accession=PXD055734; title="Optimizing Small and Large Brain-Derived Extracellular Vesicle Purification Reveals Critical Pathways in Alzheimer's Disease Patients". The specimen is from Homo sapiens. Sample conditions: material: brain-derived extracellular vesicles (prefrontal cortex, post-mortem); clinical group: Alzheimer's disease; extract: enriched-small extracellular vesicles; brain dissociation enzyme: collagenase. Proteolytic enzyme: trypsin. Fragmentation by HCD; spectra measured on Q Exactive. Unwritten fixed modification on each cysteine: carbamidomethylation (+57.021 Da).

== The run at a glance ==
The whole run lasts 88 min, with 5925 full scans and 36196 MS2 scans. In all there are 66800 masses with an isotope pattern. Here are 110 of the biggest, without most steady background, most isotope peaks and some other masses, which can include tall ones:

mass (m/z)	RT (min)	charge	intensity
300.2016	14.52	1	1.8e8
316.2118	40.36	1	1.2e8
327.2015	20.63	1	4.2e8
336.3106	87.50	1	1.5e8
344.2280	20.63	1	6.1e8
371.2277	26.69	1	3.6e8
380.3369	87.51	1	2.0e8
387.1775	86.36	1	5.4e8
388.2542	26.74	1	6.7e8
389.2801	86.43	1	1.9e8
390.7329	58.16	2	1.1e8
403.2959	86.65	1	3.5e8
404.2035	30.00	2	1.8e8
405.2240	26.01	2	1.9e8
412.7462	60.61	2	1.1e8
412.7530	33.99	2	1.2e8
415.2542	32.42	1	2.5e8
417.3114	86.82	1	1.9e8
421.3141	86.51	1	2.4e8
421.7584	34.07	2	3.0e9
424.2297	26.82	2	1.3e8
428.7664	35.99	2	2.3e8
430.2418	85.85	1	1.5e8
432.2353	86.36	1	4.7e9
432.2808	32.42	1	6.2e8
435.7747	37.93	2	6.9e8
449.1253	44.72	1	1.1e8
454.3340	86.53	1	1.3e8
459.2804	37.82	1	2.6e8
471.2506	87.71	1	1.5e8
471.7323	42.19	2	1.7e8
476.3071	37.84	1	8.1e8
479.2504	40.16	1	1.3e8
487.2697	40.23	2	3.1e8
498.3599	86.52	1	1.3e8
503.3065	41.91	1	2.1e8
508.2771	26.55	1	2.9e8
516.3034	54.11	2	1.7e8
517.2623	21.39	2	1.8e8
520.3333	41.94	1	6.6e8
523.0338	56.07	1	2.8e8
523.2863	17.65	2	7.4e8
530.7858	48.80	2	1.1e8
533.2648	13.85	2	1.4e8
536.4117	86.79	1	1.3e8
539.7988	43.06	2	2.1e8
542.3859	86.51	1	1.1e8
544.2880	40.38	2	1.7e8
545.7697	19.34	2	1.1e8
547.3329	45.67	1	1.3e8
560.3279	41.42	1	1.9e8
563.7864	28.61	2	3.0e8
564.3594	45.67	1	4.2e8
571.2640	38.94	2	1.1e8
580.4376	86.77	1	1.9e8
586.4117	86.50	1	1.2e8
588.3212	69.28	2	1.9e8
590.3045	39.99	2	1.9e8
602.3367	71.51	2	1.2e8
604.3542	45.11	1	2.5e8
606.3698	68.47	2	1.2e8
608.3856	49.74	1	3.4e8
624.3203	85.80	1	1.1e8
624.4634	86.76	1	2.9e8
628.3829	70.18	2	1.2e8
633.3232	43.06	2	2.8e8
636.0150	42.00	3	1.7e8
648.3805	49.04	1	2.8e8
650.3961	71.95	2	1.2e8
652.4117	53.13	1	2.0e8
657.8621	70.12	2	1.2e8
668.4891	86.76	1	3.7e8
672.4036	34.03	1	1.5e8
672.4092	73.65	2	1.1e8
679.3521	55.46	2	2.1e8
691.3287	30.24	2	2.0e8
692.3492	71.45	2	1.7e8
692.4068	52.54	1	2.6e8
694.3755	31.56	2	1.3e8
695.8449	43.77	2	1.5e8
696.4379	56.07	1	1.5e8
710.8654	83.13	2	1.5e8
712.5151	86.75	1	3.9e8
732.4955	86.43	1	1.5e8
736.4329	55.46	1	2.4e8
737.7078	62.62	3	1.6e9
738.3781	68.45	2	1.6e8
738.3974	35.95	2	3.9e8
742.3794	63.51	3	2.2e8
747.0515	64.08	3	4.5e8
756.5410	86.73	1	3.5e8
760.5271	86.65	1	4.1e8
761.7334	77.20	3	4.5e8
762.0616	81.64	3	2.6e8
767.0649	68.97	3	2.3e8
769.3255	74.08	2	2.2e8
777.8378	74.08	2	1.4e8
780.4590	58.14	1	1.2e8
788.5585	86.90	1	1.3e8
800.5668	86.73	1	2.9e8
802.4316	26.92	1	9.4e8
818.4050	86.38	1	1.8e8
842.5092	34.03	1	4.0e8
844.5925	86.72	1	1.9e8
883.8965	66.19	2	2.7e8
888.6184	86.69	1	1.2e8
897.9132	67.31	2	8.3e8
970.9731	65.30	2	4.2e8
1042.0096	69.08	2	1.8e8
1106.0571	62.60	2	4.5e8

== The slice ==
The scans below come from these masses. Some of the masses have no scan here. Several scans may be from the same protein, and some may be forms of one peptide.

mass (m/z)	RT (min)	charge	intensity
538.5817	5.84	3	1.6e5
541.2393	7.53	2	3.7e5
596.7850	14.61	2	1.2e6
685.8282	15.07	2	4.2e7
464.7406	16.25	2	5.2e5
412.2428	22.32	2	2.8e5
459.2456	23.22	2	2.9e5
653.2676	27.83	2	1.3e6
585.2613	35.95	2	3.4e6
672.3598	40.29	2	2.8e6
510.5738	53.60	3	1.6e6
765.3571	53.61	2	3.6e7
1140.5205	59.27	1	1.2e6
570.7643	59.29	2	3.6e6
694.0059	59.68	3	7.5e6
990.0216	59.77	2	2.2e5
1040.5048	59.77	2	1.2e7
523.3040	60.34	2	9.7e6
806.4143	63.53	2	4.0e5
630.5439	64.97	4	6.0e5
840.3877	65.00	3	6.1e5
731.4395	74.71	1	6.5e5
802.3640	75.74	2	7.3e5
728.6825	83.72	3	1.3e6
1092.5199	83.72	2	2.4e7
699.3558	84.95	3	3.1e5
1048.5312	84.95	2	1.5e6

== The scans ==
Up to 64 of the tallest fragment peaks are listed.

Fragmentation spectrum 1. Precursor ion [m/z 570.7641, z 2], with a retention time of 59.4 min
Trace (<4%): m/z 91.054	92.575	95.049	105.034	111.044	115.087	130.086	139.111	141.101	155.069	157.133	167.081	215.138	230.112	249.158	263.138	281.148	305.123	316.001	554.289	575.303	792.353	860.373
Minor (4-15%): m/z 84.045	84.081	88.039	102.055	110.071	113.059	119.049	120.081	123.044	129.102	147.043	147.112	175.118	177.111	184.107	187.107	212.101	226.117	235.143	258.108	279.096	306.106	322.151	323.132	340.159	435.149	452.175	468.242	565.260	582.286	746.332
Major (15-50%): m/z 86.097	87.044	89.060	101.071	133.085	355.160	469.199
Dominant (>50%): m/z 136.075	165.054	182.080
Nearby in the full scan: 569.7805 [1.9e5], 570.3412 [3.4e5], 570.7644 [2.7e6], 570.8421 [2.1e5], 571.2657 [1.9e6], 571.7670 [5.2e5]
Proposed peptide: NPQELYDVY (almost certain)
Matched peaks:
y1 182.080
y2 281.148
b2 212.101
b3 340.159
b4 469.199
b5 582.286
b7 860.373
y2-H2O 263.138
b3-H2O 322.151
b3-NH3 323.132
b4-NH3 452.175
b5-NH3 565.260
a2 184.107
a5 554.289
internal PQ 226.117
internal QE-CO 230.112
internal QE 258.108
internal YD 279.096
internal PQE 355.160
internal PQEL 468.242
internal PQELYD 746.332
E-H2O immonium 84.045
L/I immonium 86.097
D immonium 88.039
Q immonium 101.071
E immonium 102.055
Y immonium 136.075

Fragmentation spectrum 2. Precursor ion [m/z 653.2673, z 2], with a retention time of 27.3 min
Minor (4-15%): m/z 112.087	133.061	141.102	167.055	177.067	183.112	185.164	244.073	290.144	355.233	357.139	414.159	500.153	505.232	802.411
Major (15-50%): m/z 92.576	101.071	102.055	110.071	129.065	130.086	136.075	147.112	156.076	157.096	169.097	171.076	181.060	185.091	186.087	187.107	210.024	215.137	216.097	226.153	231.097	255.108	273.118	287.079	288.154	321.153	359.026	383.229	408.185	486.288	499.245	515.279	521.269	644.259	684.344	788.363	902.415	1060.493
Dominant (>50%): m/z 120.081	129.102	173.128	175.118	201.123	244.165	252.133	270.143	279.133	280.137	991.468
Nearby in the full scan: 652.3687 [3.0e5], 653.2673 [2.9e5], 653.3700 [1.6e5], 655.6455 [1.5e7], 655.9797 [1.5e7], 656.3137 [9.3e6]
Proposed peptide: QCDNPWNTDR (highly likely)
Matched peaks:
y1 175.118
y2 290.144
y4 505.232
y6 788.363
y7 902.415
y2-NH3 273.118
b4-H2O 500.153
a1 101.071
precursor-H2O^2+ 644.259
R-NH3 immonium 112.087

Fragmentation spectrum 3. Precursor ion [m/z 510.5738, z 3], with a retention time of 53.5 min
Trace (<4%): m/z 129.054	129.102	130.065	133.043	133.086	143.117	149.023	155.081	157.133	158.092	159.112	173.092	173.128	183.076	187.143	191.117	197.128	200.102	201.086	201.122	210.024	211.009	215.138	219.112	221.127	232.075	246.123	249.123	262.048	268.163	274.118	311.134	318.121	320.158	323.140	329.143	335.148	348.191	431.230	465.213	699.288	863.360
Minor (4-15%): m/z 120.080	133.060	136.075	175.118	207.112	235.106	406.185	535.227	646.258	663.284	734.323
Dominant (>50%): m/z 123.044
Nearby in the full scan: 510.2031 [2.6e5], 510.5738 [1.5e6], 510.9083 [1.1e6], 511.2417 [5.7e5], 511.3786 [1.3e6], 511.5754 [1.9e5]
Proposed peptide: YALTFAEAQEACR (almost certain)
Matched peaks:
y1 175.118
y2 335.148
y3 406.185
y4 535.227
y5 663.284
y6 734.323
y7 863.360
b2 235.106
b3 348.191
y1-NH3 158.092
y2-NH3 318.121
y5-NH3 646.258
y5-H2O^2+ 323.140
b4-H2O 431.230
a2 207.112
internal EAQ-H2O 311.134
internal TFA 320.158
internal EAQ 329.143
F immonium 120.080
C(cam) immonium 133.043
Y immonium 136.075

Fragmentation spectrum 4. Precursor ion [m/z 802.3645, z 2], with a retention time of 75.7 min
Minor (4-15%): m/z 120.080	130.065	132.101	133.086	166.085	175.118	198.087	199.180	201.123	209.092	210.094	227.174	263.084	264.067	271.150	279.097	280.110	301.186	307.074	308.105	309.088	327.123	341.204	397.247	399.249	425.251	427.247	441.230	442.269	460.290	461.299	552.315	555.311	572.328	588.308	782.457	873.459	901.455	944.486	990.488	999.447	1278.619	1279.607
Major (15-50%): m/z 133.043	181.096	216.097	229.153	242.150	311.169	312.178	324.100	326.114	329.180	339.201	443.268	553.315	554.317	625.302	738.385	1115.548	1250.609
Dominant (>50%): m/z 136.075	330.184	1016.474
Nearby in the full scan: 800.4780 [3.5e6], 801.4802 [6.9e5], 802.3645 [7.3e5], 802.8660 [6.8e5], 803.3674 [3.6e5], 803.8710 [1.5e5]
Proposed peptide: RNPQELYDVYCF (almost certain)
Matched peaks:
y1 166.085
y2 326.114
b2 271.150
b5 625.302
b6 738.385
b7 901.455
b8 1016.474
b9 1115.548
b10 1278.619
y2-H2O 308.105
b8-NH3 999.447
a7 873.459
a10 1250.609
F immonium 120.080
C(cam) immonium 133.043
Y immonium 136.075

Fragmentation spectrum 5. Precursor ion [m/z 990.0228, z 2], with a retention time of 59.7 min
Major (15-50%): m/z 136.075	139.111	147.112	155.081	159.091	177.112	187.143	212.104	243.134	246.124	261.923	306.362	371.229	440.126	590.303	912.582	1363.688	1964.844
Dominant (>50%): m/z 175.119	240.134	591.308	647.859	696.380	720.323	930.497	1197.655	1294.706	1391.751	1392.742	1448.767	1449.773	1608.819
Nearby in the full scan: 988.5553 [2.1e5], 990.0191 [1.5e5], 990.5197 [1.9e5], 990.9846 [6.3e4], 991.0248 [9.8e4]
Proposed peptide: GTVLCGPPPAVENASLIGAR (highly likely)
Matched peaks:
y1 175.119
y9 930.497
y12 1197.655
y13 1294.706
y13^2+ 647.859
y14 1391.751
y14^2+ 696.380
y15 1448.767
y16 1608.819
b4 371.229
b14 1363.688
b3-H2O 240.134
internal GP 155.081
internal PPPAVE 591.308
y15 M+1 1449.773

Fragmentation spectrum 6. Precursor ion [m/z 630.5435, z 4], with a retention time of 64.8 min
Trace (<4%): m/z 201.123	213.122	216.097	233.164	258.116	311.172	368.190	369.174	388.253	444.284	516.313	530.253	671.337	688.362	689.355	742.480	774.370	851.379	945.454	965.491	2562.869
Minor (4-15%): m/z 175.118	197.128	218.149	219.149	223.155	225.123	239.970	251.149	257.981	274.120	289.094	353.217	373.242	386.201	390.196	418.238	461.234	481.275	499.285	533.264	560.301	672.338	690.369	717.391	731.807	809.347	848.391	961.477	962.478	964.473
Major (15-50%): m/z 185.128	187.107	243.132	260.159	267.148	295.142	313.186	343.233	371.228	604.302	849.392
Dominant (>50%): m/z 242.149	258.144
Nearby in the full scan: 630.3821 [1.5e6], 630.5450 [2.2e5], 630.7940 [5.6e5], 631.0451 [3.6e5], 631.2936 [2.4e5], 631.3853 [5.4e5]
Proposed peptide: HLAWHEGLDQCDPGWLADGSVR (highly likely)
Matched peaks:
y1 175.118
y4 418.238
y5 533.264
y6 604.302
y7 717.391
b2 251.149
b6 774.370
b9^2+ 530.253
b12^2+ 731.807
a2 223.155

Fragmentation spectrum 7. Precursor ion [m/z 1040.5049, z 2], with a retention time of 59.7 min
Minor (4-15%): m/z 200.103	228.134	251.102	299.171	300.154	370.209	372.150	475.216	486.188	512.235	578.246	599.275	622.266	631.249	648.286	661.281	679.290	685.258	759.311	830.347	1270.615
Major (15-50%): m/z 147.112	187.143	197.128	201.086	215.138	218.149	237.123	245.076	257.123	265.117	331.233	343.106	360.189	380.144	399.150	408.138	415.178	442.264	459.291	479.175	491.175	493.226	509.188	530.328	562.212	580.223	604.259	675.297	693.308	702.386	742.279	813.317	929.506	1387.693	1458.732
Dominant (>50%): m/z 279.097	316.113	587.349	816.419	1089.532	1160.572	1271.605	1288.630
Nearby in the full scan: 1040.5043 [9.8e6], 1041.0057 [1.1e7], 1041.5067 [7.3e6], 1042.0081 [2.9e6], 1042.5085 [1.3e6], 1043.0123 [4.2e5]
Proposed peptide: LTYDEAVQACLNDGAQIAK (almost certain)
Matched peaks:
y1 147.112
y2 218.149
y3 331.233
y4 459.291
y5 530.328
y6 587.349
y8 816.419
y9 929.506
y10 1089.532
y11 1160.572
y12 1288.630
y13 1387.693
y14 1458.732
b2 215.138
b4 493.226
b5 622.266
b6 693.308
y4-NH3 442.264
y12-H2O 1270.615
y12-NH3 1271.605
b2-H2O 197.128
b3-H2O 360.189
b4-H2O 475.216
b5-H2O 604.259
b6-H2O 675.297
a2 187.143
internal QA 200.103
internal EA 201.086
internal VQ 228.134
internal TY-CO 237.123
internal DE 245.076
internal YD-CO 251.102
internal GAQ 257.123
internal TY 265.117
internal YD 279.097
internal AVQ 299.171
internal EAV 300.154
internal DEA 316.113
internal AVQA 370.209
internal DGAQ 372.150
internal TYD 380.144
internal YDE 408.138
internal DEAV 415.178
internal YDEA 479.175
internal TYDE 509.188

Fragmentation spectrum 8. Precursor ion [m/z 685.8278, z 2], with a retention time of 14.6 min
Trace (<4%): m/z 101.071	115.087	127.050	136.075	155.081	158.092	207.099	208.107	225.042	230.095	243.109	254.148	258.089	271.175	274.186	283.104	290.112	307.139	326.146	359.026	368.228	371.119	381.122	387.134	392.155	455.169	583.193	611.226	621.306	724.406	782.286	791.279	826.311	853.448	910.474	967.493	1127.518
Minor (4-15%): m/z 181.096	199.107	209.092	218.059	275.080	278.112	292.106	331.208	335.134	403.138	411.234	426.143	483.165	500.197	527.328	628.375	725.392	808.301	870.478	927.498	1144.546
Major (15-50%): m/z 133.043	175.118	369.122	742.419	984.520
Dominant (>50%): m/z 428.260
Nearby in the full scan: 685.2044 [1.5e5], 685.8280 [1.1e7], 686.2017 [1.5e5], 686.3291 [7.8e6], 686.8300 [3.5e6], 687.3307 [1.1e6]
Proposed peptide: EPCGGQNTVPGVR (almost certain)
Matched peaks:
y1 175.118
y2 274.186
y3 331.208
y4 428.260
y5 527.328
y6 628.375
y7 742.419
y8 870.478
y9 927.498
y10 984.520
y11 1144.546
y12^2+ 621.306
b3 387.134
y1-NH3 158.092
y4-NH3 411.234
y7-H2O 724.406
y7-NH3 725.392
y8-NH3 853.448
y9-NH3 910.474
y10-NH3 967.493
y11-NH3 1127.518
b2-H2O 209.092
b3-H2O 369.122
b4-H2O 426.143
b5-H2O 483.165
b6-H2O 611.226
b8-H2O 826.311
a2 199.107
internal PG 155.081
internal CG 218.059
internal PC-CO 230.095
internal QN 243.109
internal VPG 254.148
internal PC 258.089
internal CGG 275.080
internal CGGQ 403.138
Q immonium 101.071
C(cam) immonium 133.043

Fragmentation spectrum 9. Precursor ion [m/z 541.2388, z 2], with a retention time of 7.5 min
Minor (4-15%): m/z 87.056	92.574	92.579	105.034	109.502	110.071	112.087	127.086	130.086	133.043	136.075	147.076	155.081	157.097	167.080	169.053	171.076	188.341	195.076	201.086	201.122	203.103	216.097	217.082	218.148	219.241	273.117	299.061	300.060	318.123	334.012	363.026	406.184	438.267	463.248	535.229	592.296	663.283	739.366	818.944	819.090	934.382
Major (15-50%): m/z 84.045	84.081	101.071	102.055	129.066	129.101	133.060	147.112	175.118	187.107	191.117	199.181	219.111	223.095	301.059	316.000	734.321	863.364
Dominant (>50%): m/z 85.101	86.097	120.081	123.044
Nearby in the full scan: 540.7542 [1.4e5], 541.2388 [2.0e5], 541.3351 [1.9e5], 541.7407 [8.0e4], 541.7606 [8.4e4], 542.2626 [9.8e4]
Against scan 3, the neutral mass is about 448.24 Da lighter. Recurring here: scan 3's y1, y3, y4, y5, y6 and y7.
Proposed peptide: FAEAQEACR (almost certain)
Matched peaks:
y1 175.118
y3 406.184
y4 535.229
y5 663.283
y6 734.321
y7 863.364
b2 219.111
y2-NH3 318.123
a2 191.117
E-H2O immonium 84.045
Q immonium 101.071
E immonium 102.055
R-NH3 immonium 112.087
F immonium 120.081
C(cam) immonium 133.043

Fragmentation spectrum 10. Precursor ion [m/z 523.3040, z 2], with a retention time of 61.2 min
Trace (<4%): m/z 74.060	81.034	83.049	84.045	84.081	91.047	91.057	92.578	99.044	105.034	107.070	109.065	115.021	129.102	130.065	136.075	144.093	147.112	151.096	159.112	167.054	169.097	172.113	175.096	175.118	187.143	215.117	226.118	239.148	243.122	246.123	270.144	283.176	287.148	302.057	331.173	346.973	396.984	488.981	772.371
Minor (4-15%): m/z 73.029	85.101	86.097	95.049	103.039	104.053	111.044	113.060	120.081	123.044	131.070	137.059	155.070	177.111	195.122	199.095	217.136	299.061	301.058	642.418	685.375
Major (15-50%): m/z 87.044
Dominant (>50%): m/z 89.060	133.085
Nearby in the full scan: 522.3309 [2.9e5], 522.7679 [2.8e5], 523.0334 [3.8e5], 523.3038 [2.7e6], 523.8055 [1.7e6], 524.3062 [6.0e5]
Proposed peptide: no confident match

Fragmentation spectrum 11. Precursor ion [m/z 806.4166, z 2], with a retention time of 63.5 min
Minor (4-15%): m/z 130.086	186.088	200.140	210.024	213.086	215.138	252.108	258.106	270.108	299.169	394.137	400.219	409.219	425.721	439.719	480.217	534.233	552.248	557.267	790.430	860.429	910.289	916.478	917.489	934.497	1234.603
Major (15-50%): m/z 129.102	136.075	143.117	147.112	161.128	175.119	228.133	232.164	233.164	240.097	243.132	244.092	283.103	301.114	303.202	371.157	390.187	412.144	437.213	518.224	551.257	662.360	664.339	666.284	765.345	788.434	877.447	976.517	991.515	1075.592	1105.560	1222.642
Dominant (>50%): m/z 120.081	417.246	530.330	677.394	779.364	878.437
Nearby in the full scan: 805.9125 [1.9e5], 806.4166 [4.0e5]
Proposed peptide: unassigned

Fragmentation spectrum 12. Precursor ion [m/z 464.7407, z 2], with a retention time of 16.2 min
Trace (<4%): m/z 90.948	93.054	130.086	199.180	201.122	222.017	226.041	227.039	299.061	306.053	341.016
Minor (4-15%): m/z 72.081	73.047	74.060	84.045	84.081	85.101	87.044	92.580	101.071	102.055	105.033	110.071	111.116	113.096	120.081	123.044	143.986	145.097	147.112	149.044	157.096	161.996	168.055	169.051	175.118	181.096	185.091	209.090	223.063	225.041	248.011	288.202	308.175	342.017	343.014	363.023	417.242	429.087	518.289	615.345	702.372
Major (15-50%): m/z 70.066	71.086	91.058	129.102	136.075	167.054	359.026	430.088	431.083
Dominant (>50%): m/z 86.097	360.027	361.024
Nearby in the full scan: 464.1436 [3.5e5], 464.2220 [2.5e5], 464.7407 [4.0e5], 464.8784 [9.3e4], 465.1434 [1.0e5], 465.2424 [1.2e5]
Proposed peptide: TPDTPEIR (about even)
Matched peaks:
y1 175.118
y2 288.202
y3 417.242
y5 615.345
y5^2+ 308.175
b2-H2O 181.096
a1 74.060
P immonium 70.066
E-H2O immonium 84.045
L/I immonium 86.097
E immonium 102.055

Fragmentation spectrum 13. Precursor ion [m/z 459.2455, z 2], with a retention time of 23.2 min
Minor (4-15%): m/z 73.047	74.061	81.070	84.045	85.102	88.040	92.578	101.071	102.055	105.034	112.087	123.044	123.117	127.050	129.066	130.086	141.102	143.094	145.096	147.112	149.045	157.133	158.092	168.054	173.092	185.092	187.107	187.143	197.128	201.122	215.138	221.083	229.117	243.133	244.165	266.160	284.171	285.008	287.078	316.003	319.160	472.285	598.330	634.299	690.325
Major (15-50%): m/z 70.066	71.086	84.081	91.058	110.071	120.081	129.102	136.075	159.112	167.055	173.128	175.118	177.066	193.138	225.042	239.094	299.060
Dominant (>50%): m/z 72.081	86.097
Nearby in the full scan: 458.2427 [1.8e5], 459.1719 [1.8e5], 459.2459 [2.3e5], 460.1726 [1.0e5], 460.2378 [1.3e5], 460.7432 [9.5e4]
Proposed peptide: TAFGSGIHK (about even)
Matched peaks:
y1 147.112
y2 284.171
y6 598.330
b2 173.092
y1-H2O 129.102
y1-NH3 130.086
y2-H2O 266.160
a1 74.061
a2 145.096
K-NH3 immonium 84.081
L/I immonium 86.097
H immonium 110.071
F immonium 120.081

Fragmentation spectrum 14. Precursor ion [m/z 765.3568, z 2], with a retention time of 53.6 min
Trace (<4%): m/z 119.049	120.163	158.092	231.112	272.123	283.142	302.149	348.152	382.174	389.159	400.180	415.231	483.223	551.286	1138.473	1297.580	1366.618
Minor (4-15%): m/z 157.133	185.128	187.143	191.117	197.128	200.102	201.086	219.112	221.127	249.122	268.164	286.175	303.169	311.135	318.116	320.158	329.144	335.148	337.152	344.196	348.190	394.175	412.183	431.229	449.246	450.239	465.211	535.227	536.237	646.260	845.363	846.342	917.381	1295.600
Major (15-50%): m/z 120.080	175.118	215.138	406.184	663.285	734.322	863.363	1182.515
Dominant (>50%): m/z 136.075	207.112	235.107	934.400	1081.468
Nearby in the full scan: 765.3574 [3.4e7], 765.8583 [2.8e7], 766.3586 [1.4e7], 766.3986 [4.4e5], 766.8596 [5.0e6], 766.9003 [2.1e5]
Same neutral mass as scan 3, at another charge and at about the same time. The peaks in common include that scan's b3, y1, y2, y3, y4, y5, y6 and y7.
Proposed peptide: YALTFAEAQEACR (almost certain)
Matched peaks:
y1 175.118
y2 335.148
y3 406.184
y4 535.227
y5 663.285
y6 734.322
y7 863.363
y8 934.400
y9 1081.468
y10 1182.515
y11 1295.600
b2 235.107
b3 348.190
y1-NH3 158.092
y3-NH3 389.159
y5-NH3 646.260
y7-NH3 846.342
y8-NH3 917.381
b4-H2O 431.229
a2 207.112
internal AL-CO 157.133
internal AL 185.128
internal LT-CO 187.143
internal FA-CO 191.117
internal LT-H2O 197.128
internal AQ 200.102
internal AE 201.086
internal LT 215.138
internal FA 219.112
internal TF-CO 221.127
internal TF-H2O 231.112
internal TF 249.122
internal ALT-H2O 268.164
internal AEA 272.123
internal ALT 286.175
internal TFA-H2O 302.149
internal EAQ-H2O 311.135
internal TFA 320.158
internal EAQ 329.144
internal FAE 348.152
internal AEAQ 400.180
F immonium 120.080
Y immonium 136.075

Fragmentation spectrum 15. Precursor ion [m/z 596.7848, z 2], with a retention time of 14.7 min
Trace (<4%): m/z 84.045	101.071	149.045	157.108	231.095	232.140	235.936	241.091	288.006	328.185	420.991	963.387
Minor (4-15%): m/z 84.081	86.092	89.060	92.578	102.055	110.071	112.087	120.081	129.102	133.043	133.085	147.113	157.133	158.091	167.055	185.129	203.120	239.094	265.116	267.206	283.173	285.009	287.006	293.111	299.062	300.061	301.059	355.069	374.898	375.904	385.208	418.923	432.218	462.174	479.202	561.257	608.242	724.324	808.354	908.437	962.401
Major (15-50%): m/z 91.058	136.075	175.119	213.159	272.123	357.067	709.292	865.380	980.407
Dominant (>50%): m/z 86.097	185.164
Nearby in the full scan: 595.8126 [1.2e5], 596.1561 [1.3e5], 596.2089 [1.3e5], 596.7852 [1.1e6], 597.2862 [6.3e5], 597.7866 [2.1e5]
Proposed peptide: LVDGVTECSGR (almost certain)
Matched peaks:
y1 175.119
y2 232.140
y4 479.202
y5 608.242
y6 709.292
y7 808.354
y8 865.380
y9 980.407
b2 213.159
b3 328.185
b4 385.208
y1-H2O 157.108
y1-NH3 158.091
y4-NH3 462.174
y9-H2O 962.401
y9-NH3 963.387
a2 185.164
internal TE 231.095
internal VDG 272.123
E-H2O immonium 84.045
L/I immonium 86.097
E immonium 102.055
R-NH3 immonium 112.087
C(cam) immonium 133.043

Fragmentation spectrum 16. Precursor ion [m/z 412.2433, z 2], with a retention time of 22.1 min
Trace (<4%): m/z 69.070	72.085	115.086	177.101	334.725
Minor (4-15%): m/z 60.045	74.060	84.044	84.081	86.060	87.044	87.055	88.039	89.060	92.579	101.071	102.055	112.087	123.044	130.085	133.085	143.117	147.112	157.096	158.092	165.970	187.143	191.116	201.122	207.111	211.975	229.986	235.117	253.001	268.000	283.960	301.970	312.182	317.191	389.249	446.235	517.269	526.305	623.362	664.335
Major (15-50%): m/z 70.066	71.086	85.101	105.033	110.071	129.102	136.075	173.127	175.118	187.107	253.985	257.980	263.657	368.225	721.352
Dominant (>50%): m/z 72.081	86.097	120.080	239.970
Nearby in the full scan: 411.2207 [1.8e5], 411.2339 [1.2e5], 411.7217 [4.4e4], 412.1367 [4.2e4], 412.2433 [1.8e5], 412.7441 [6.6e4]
Proposed peptide: SLPHKNK (less likely)
Matched peaks:
y1 147.112
y3 389.249
y4 526.305
y4^2+ 263.657
y5 623.362
y5^2+ 312.182
b2 201.122
y1-H2O 129.102
y1-NH3 130.085
a1 60.045
a2 173.127
P immonium 70.066
K-NH3 immonium 84.081
L/I immonium 86.097
N immonium 87.055
H immonium 110.071

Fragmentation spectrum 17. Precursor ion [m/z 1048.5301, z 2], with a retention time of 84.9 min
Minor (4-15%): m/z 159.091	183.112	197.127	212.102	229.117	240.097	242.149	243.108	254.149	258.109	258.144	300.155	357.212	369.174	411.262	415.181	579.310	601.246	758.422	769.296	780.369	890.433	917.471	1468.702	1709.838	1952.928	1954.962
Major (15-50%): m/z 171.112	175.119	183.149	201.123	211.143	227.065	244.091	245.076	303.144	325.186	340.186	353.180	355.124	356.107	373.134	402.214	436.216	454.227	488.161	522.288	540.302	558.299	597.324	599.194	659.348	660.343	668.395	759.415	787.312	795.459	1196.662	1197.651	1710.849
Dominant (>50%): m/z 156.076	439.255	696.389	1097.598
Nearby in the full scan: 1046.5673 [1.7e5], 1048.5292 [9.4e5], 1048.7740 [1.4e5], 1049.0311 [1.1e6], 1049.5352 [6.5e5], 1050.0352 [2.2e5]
Proposed peptide: GIEDEQDLVPLEVTGVVFH (almost certain)
Matched peaks:
y1 156.076
y2 303.144
y3 402.214
y5 558.299
y6 659.348
y7 758.422
y10 1097.598
y11 1196.662
b2 171.112
b3 300.155
b4 415.181
b7 787.312
y10-H2O^2+ 540.302
y16-NH3^2+ 890.433
b7-H2O 769.296
internal VTG 258.144
internal PLE 340.186
internal DEQ-H2O 355.124
internal VTGV 357.212
internal DEQ 373.134
internal VPLE 439.255
internal DEQD 488.161
internal PLEVTG 597.324

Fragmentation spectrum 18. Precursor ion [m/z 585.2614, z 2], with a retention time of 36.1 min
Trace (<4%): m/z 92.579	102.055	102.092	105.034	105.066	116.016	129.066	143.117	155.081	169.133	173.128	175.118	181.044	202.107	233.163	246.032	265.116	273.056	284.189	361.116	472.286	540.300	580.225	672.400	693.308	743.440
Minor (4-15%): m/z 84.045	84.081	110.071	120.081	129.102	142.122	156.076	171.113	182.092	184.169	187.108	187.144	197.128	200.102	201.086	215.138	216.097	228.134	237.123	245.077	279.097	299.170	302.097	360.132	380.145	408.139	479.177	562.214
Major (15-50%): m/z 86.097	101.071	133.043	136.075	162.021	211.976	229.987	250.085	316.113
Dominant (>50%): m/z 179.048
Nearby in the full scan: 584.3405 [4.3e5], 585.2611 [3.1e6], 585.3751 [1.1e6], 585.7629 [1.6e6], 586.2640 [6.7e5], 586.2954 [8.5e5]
Against scan 7, this peptide measures about 910.49 Da lighter. Shared peaks include that scan's b2 and b6. Moved by the same mass: scan 7's y10 to 179.048 (y1 here), y11 to 250.085 (y2 here).
Proposed peptide: LTYDEAVQAC (more likely than not)
Matched peaks:
y1 179.048
y2 250.085
b2 215.138
b6 693.308
y3-H2O 360.132
y3-NH3 361.116
b2-H2O 197.128
a2 187.144
internal AVQ 299.170
internal DEA 316.113
internal TYD 380.145
internal YDE 408.139
internal YDEA 479.177
E-H2O immonium 84.045
L/I immonium 86.097
Q immonium 101.071
E immonium 102.055
C(cam) immonium 133.043
Y immonium 136.075

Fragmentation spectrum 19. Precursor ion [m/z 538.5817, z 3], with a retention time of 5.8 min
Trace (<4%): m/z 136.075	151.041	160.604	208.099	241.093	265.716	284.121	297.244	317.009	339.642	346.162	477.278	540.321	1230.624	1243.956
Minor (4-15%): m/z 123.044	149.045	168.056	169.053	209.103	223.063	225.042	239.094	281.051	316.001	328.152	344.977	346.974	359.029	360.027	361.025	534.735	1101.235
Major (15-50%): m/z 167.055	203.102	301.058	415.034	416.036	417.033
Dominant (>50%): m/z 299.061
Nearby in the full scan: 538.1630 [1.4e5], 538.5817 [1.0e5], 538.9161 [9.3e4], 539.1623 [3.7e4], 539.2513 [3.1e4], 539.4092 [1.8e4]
Proposed peptide: AHHPTSQHGDLETPS (more likely than not)
Matched peaks:
y2 203.102
b2 209.103
b3 346.162
b10^2+ 534.735
b3-H2O 328.152

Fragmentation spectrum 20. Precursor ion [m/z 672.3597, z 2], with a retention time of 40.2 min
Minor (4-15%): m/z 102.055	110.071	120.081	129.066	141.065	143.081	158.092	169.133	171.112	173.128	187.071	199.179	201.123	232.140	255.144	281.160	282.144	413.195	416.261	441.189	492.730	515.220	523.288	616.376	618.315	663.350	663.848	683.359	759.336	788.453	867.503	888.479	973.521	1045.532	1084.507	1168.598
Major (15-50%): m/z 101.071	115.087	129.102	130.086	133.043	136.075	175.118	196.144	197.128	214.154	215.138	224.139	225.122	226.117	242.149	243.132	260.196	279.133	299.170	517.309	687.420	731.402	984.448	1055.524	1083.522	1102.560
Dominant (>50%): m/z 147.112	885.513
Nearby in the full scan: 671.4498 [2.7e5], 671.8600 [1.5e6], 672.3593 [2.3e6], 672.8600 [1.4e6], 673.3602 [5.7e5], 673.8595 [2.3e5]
Proposed peptide: QLGCPTAVTAIGR (almost certain)
Matched peaks:
y1 175.118
y2 232.140
y4 416.261
y5 517.309
y6 616.376
y7 687.420
y8 788.453
y9 885.513
y11 1102.560
b2 242.149
b3 299.170
y1-NH3 158.092
y9-H2O 867.503
b2-H2O 224.139
b2-NH3 225.122
b3-H2O 281.160
b3-NH3 282.144
b4-H2O 441.189
a1 101.071
a2 214.154
precursor-H2O^2+ 663.350
precursor-NH3^2+ 663.848
C(cam) immonium 133.043

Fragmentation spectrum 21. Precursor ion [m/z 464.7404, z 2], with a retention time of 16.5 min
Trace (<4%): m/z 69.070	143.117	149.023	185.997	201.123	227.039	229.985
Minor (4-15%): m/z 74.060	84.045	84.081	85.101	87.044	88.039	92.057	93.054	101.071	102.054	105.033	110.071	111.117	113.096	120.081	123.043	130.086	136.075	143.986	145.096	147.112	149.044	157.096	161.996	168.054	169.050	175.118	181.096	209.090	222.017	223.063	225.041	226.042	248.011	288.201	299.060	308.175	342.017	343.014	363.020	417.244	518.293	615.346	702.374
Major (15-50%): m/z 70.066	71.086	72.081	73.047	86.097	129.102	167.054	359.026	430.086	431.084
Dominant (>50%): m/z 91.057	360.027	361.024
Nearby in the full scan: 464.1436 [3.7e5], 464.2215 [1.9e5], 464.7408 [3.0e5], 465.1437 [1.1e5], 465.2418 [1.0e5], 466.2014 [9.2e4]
Proposed peptide: TPDTPEIR (less likely)
Matched peaks:
y1 175.118
y2 288.201
y3 417.244
y5 615.346
y5^2+ 308.175
b2-H2O 181.096
a1 74.060
P immonium 70.066
E-H2O immonium 84.045
L/I immonium 86.097
D immonium 88.039
E immonium 102.054

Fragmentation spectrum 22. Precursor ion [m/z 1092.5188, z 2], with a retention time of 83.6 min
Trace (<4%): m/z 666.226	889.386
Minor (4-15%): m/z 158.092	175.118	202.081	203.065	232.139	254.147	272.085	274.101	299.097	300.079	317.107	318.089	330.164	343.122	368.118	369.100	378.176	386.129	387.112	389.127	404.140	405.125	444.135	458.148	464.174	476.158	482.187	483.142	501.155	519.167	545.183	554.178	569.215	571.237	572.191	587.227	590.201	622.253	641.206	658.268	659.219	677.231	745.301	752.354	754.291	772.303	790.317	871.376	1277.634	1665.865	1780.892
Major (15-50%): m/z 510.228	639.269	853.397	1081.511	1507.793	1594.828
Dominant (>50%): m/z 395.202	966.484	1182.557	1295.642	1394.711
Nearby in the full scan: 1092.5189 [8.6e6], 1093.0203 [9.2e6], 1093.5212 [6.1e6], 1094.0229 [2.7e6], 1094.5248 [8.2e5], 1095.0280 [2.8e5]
Proposed peptide: GGSDSDASLVITDLTLEDYGR (almost certain)
Matched peaks:
y1 175.118
y2 232.139
y3 395.202
y4 510.228
y5 639.269
y6 752.354
y7 853.397
y8 966.484
y9 1081.511
y10 1182.557
y11 1295.642
y12 1394.711
y13 1507.793
y14 1594.828
y15 1665.865
y16 1780.892
b3 202.081
b4 317.107
b5 404.140
b6 519.167
b7 590.201
b8 677.231
b9 790.317
b10 889.386
y1-NH3 158.092
y3-NH3 378.176
y11-H2O 1277.634
b4-H2O 299.097
b5-H2O 386.129
b6-H2O 501.155
b7-H2O 572.191
b8-H2O 659.219
b9-H2O 772.303
b10-H2O 871.376
internal SD 203.065
internal SDA 274.101
internal DSD-H2O 300.079
internal DSD 318.089
internal ITD 330.164
internal DSDA 389.127
internal SDSD 405.125

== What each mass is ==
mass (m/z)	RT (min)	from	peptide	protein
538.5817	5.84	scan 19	AHHPTSQHGDLETPS (uncertain)	NCAN, if the peptide is right
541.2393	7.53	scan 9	FAEAQEACR	NCAN
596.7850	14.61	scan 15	LVDGVTECSGR	CD163
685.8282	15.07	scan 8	EPCGGQNTVPGVR	HAPLN1
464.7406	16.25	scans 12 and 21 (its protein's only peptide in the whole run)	TPDTPEIR (only a guess)	NEB, if the peptide is right (rests on one peptide)
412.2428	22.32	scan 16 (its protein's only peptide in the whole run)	SLPHKNK (only a guess)	MAPK1, if the peptide is right (rests on one peptide)
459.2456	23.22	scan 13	TAFGSGIHK (uncertain)	HAPLN1, if the peptide is right
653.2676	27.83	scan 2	QCDNPWNTDR	SLC6A1
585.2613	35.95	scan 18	LTYDEAVQAC (uncertain)	HAPLN1, if the peptide is right
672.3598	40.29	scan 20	QLGCPTAVTAIGR	CD163
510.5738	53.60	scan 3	YALTFAEAQEACR	NCAN
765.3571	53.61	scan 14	YALTFAEAQEACR	NCAN
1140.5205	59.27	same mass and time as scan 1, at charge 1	NPQELYDVY	NCAN
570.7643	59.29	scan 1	NPQELYDVY	NCAN
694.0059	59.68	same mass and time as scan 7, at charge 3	LTYDEAVQACLNDGAQIAK	HAPLN1
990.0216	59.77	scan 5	GTVLCGPPPAVENASLIGAR	NCAN
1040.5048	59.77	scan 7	LTYDEAVQACLNDGAQIAK	HAPLN1
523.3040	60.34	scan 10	probably an ethoxylated polymer, one of a series 44.026 Da apart in neutral mass	-
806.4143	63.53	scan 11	no label	-
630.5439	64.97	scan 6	HLAWHEGLDQCDPGWLADGSVR	NCAN
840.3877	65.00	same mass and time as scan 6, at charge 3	HLAWHEGLDQCDPGWLADGSVR	NCAN
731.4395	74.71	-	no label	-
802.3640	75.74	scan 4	RNPQELYDVYCF	NCAN
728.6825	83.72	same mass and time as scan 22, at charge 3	GGSDSDASLVITDLTLEDYGR	HAPLN1
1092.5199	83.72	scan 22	GGSDSDASLVITDLTLEDYGR	HAPLN1
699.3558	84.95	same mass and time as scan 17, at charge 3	GIEDEQDLVPLEVTGVVFH	NCAN
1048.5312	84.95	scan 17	GIEDEQDLVPLEVTGVVFH	NCAN

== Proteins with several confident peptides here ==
- Scans 1, 3, 4, 5, 6, 9, 14 and 17: 7 peptides of Neurocan core protein (NCAN, O14594). These scans cover residues 145-163, 171-183, 243-254, 294-315 and 1211-1230 of its 1321 residues. Scan 19 may belong here too.
- Scans 7, 8 and 22: 3 peptides of Hyaluronan and proteoglycan link protein 1 (HAPLN1, P10915). These scans cover residues 116-136, 224-236 and 270-288 of its 354 residues. Scans 13 and 18 may belong here too.
- Scans 15 and 20: 2 peptides of Scavenger receptor cysteine-rich type 1 protein M130 (CD163, Q86VB7). These scans cover residues 268-278 and 306-318 of its 1156 residues.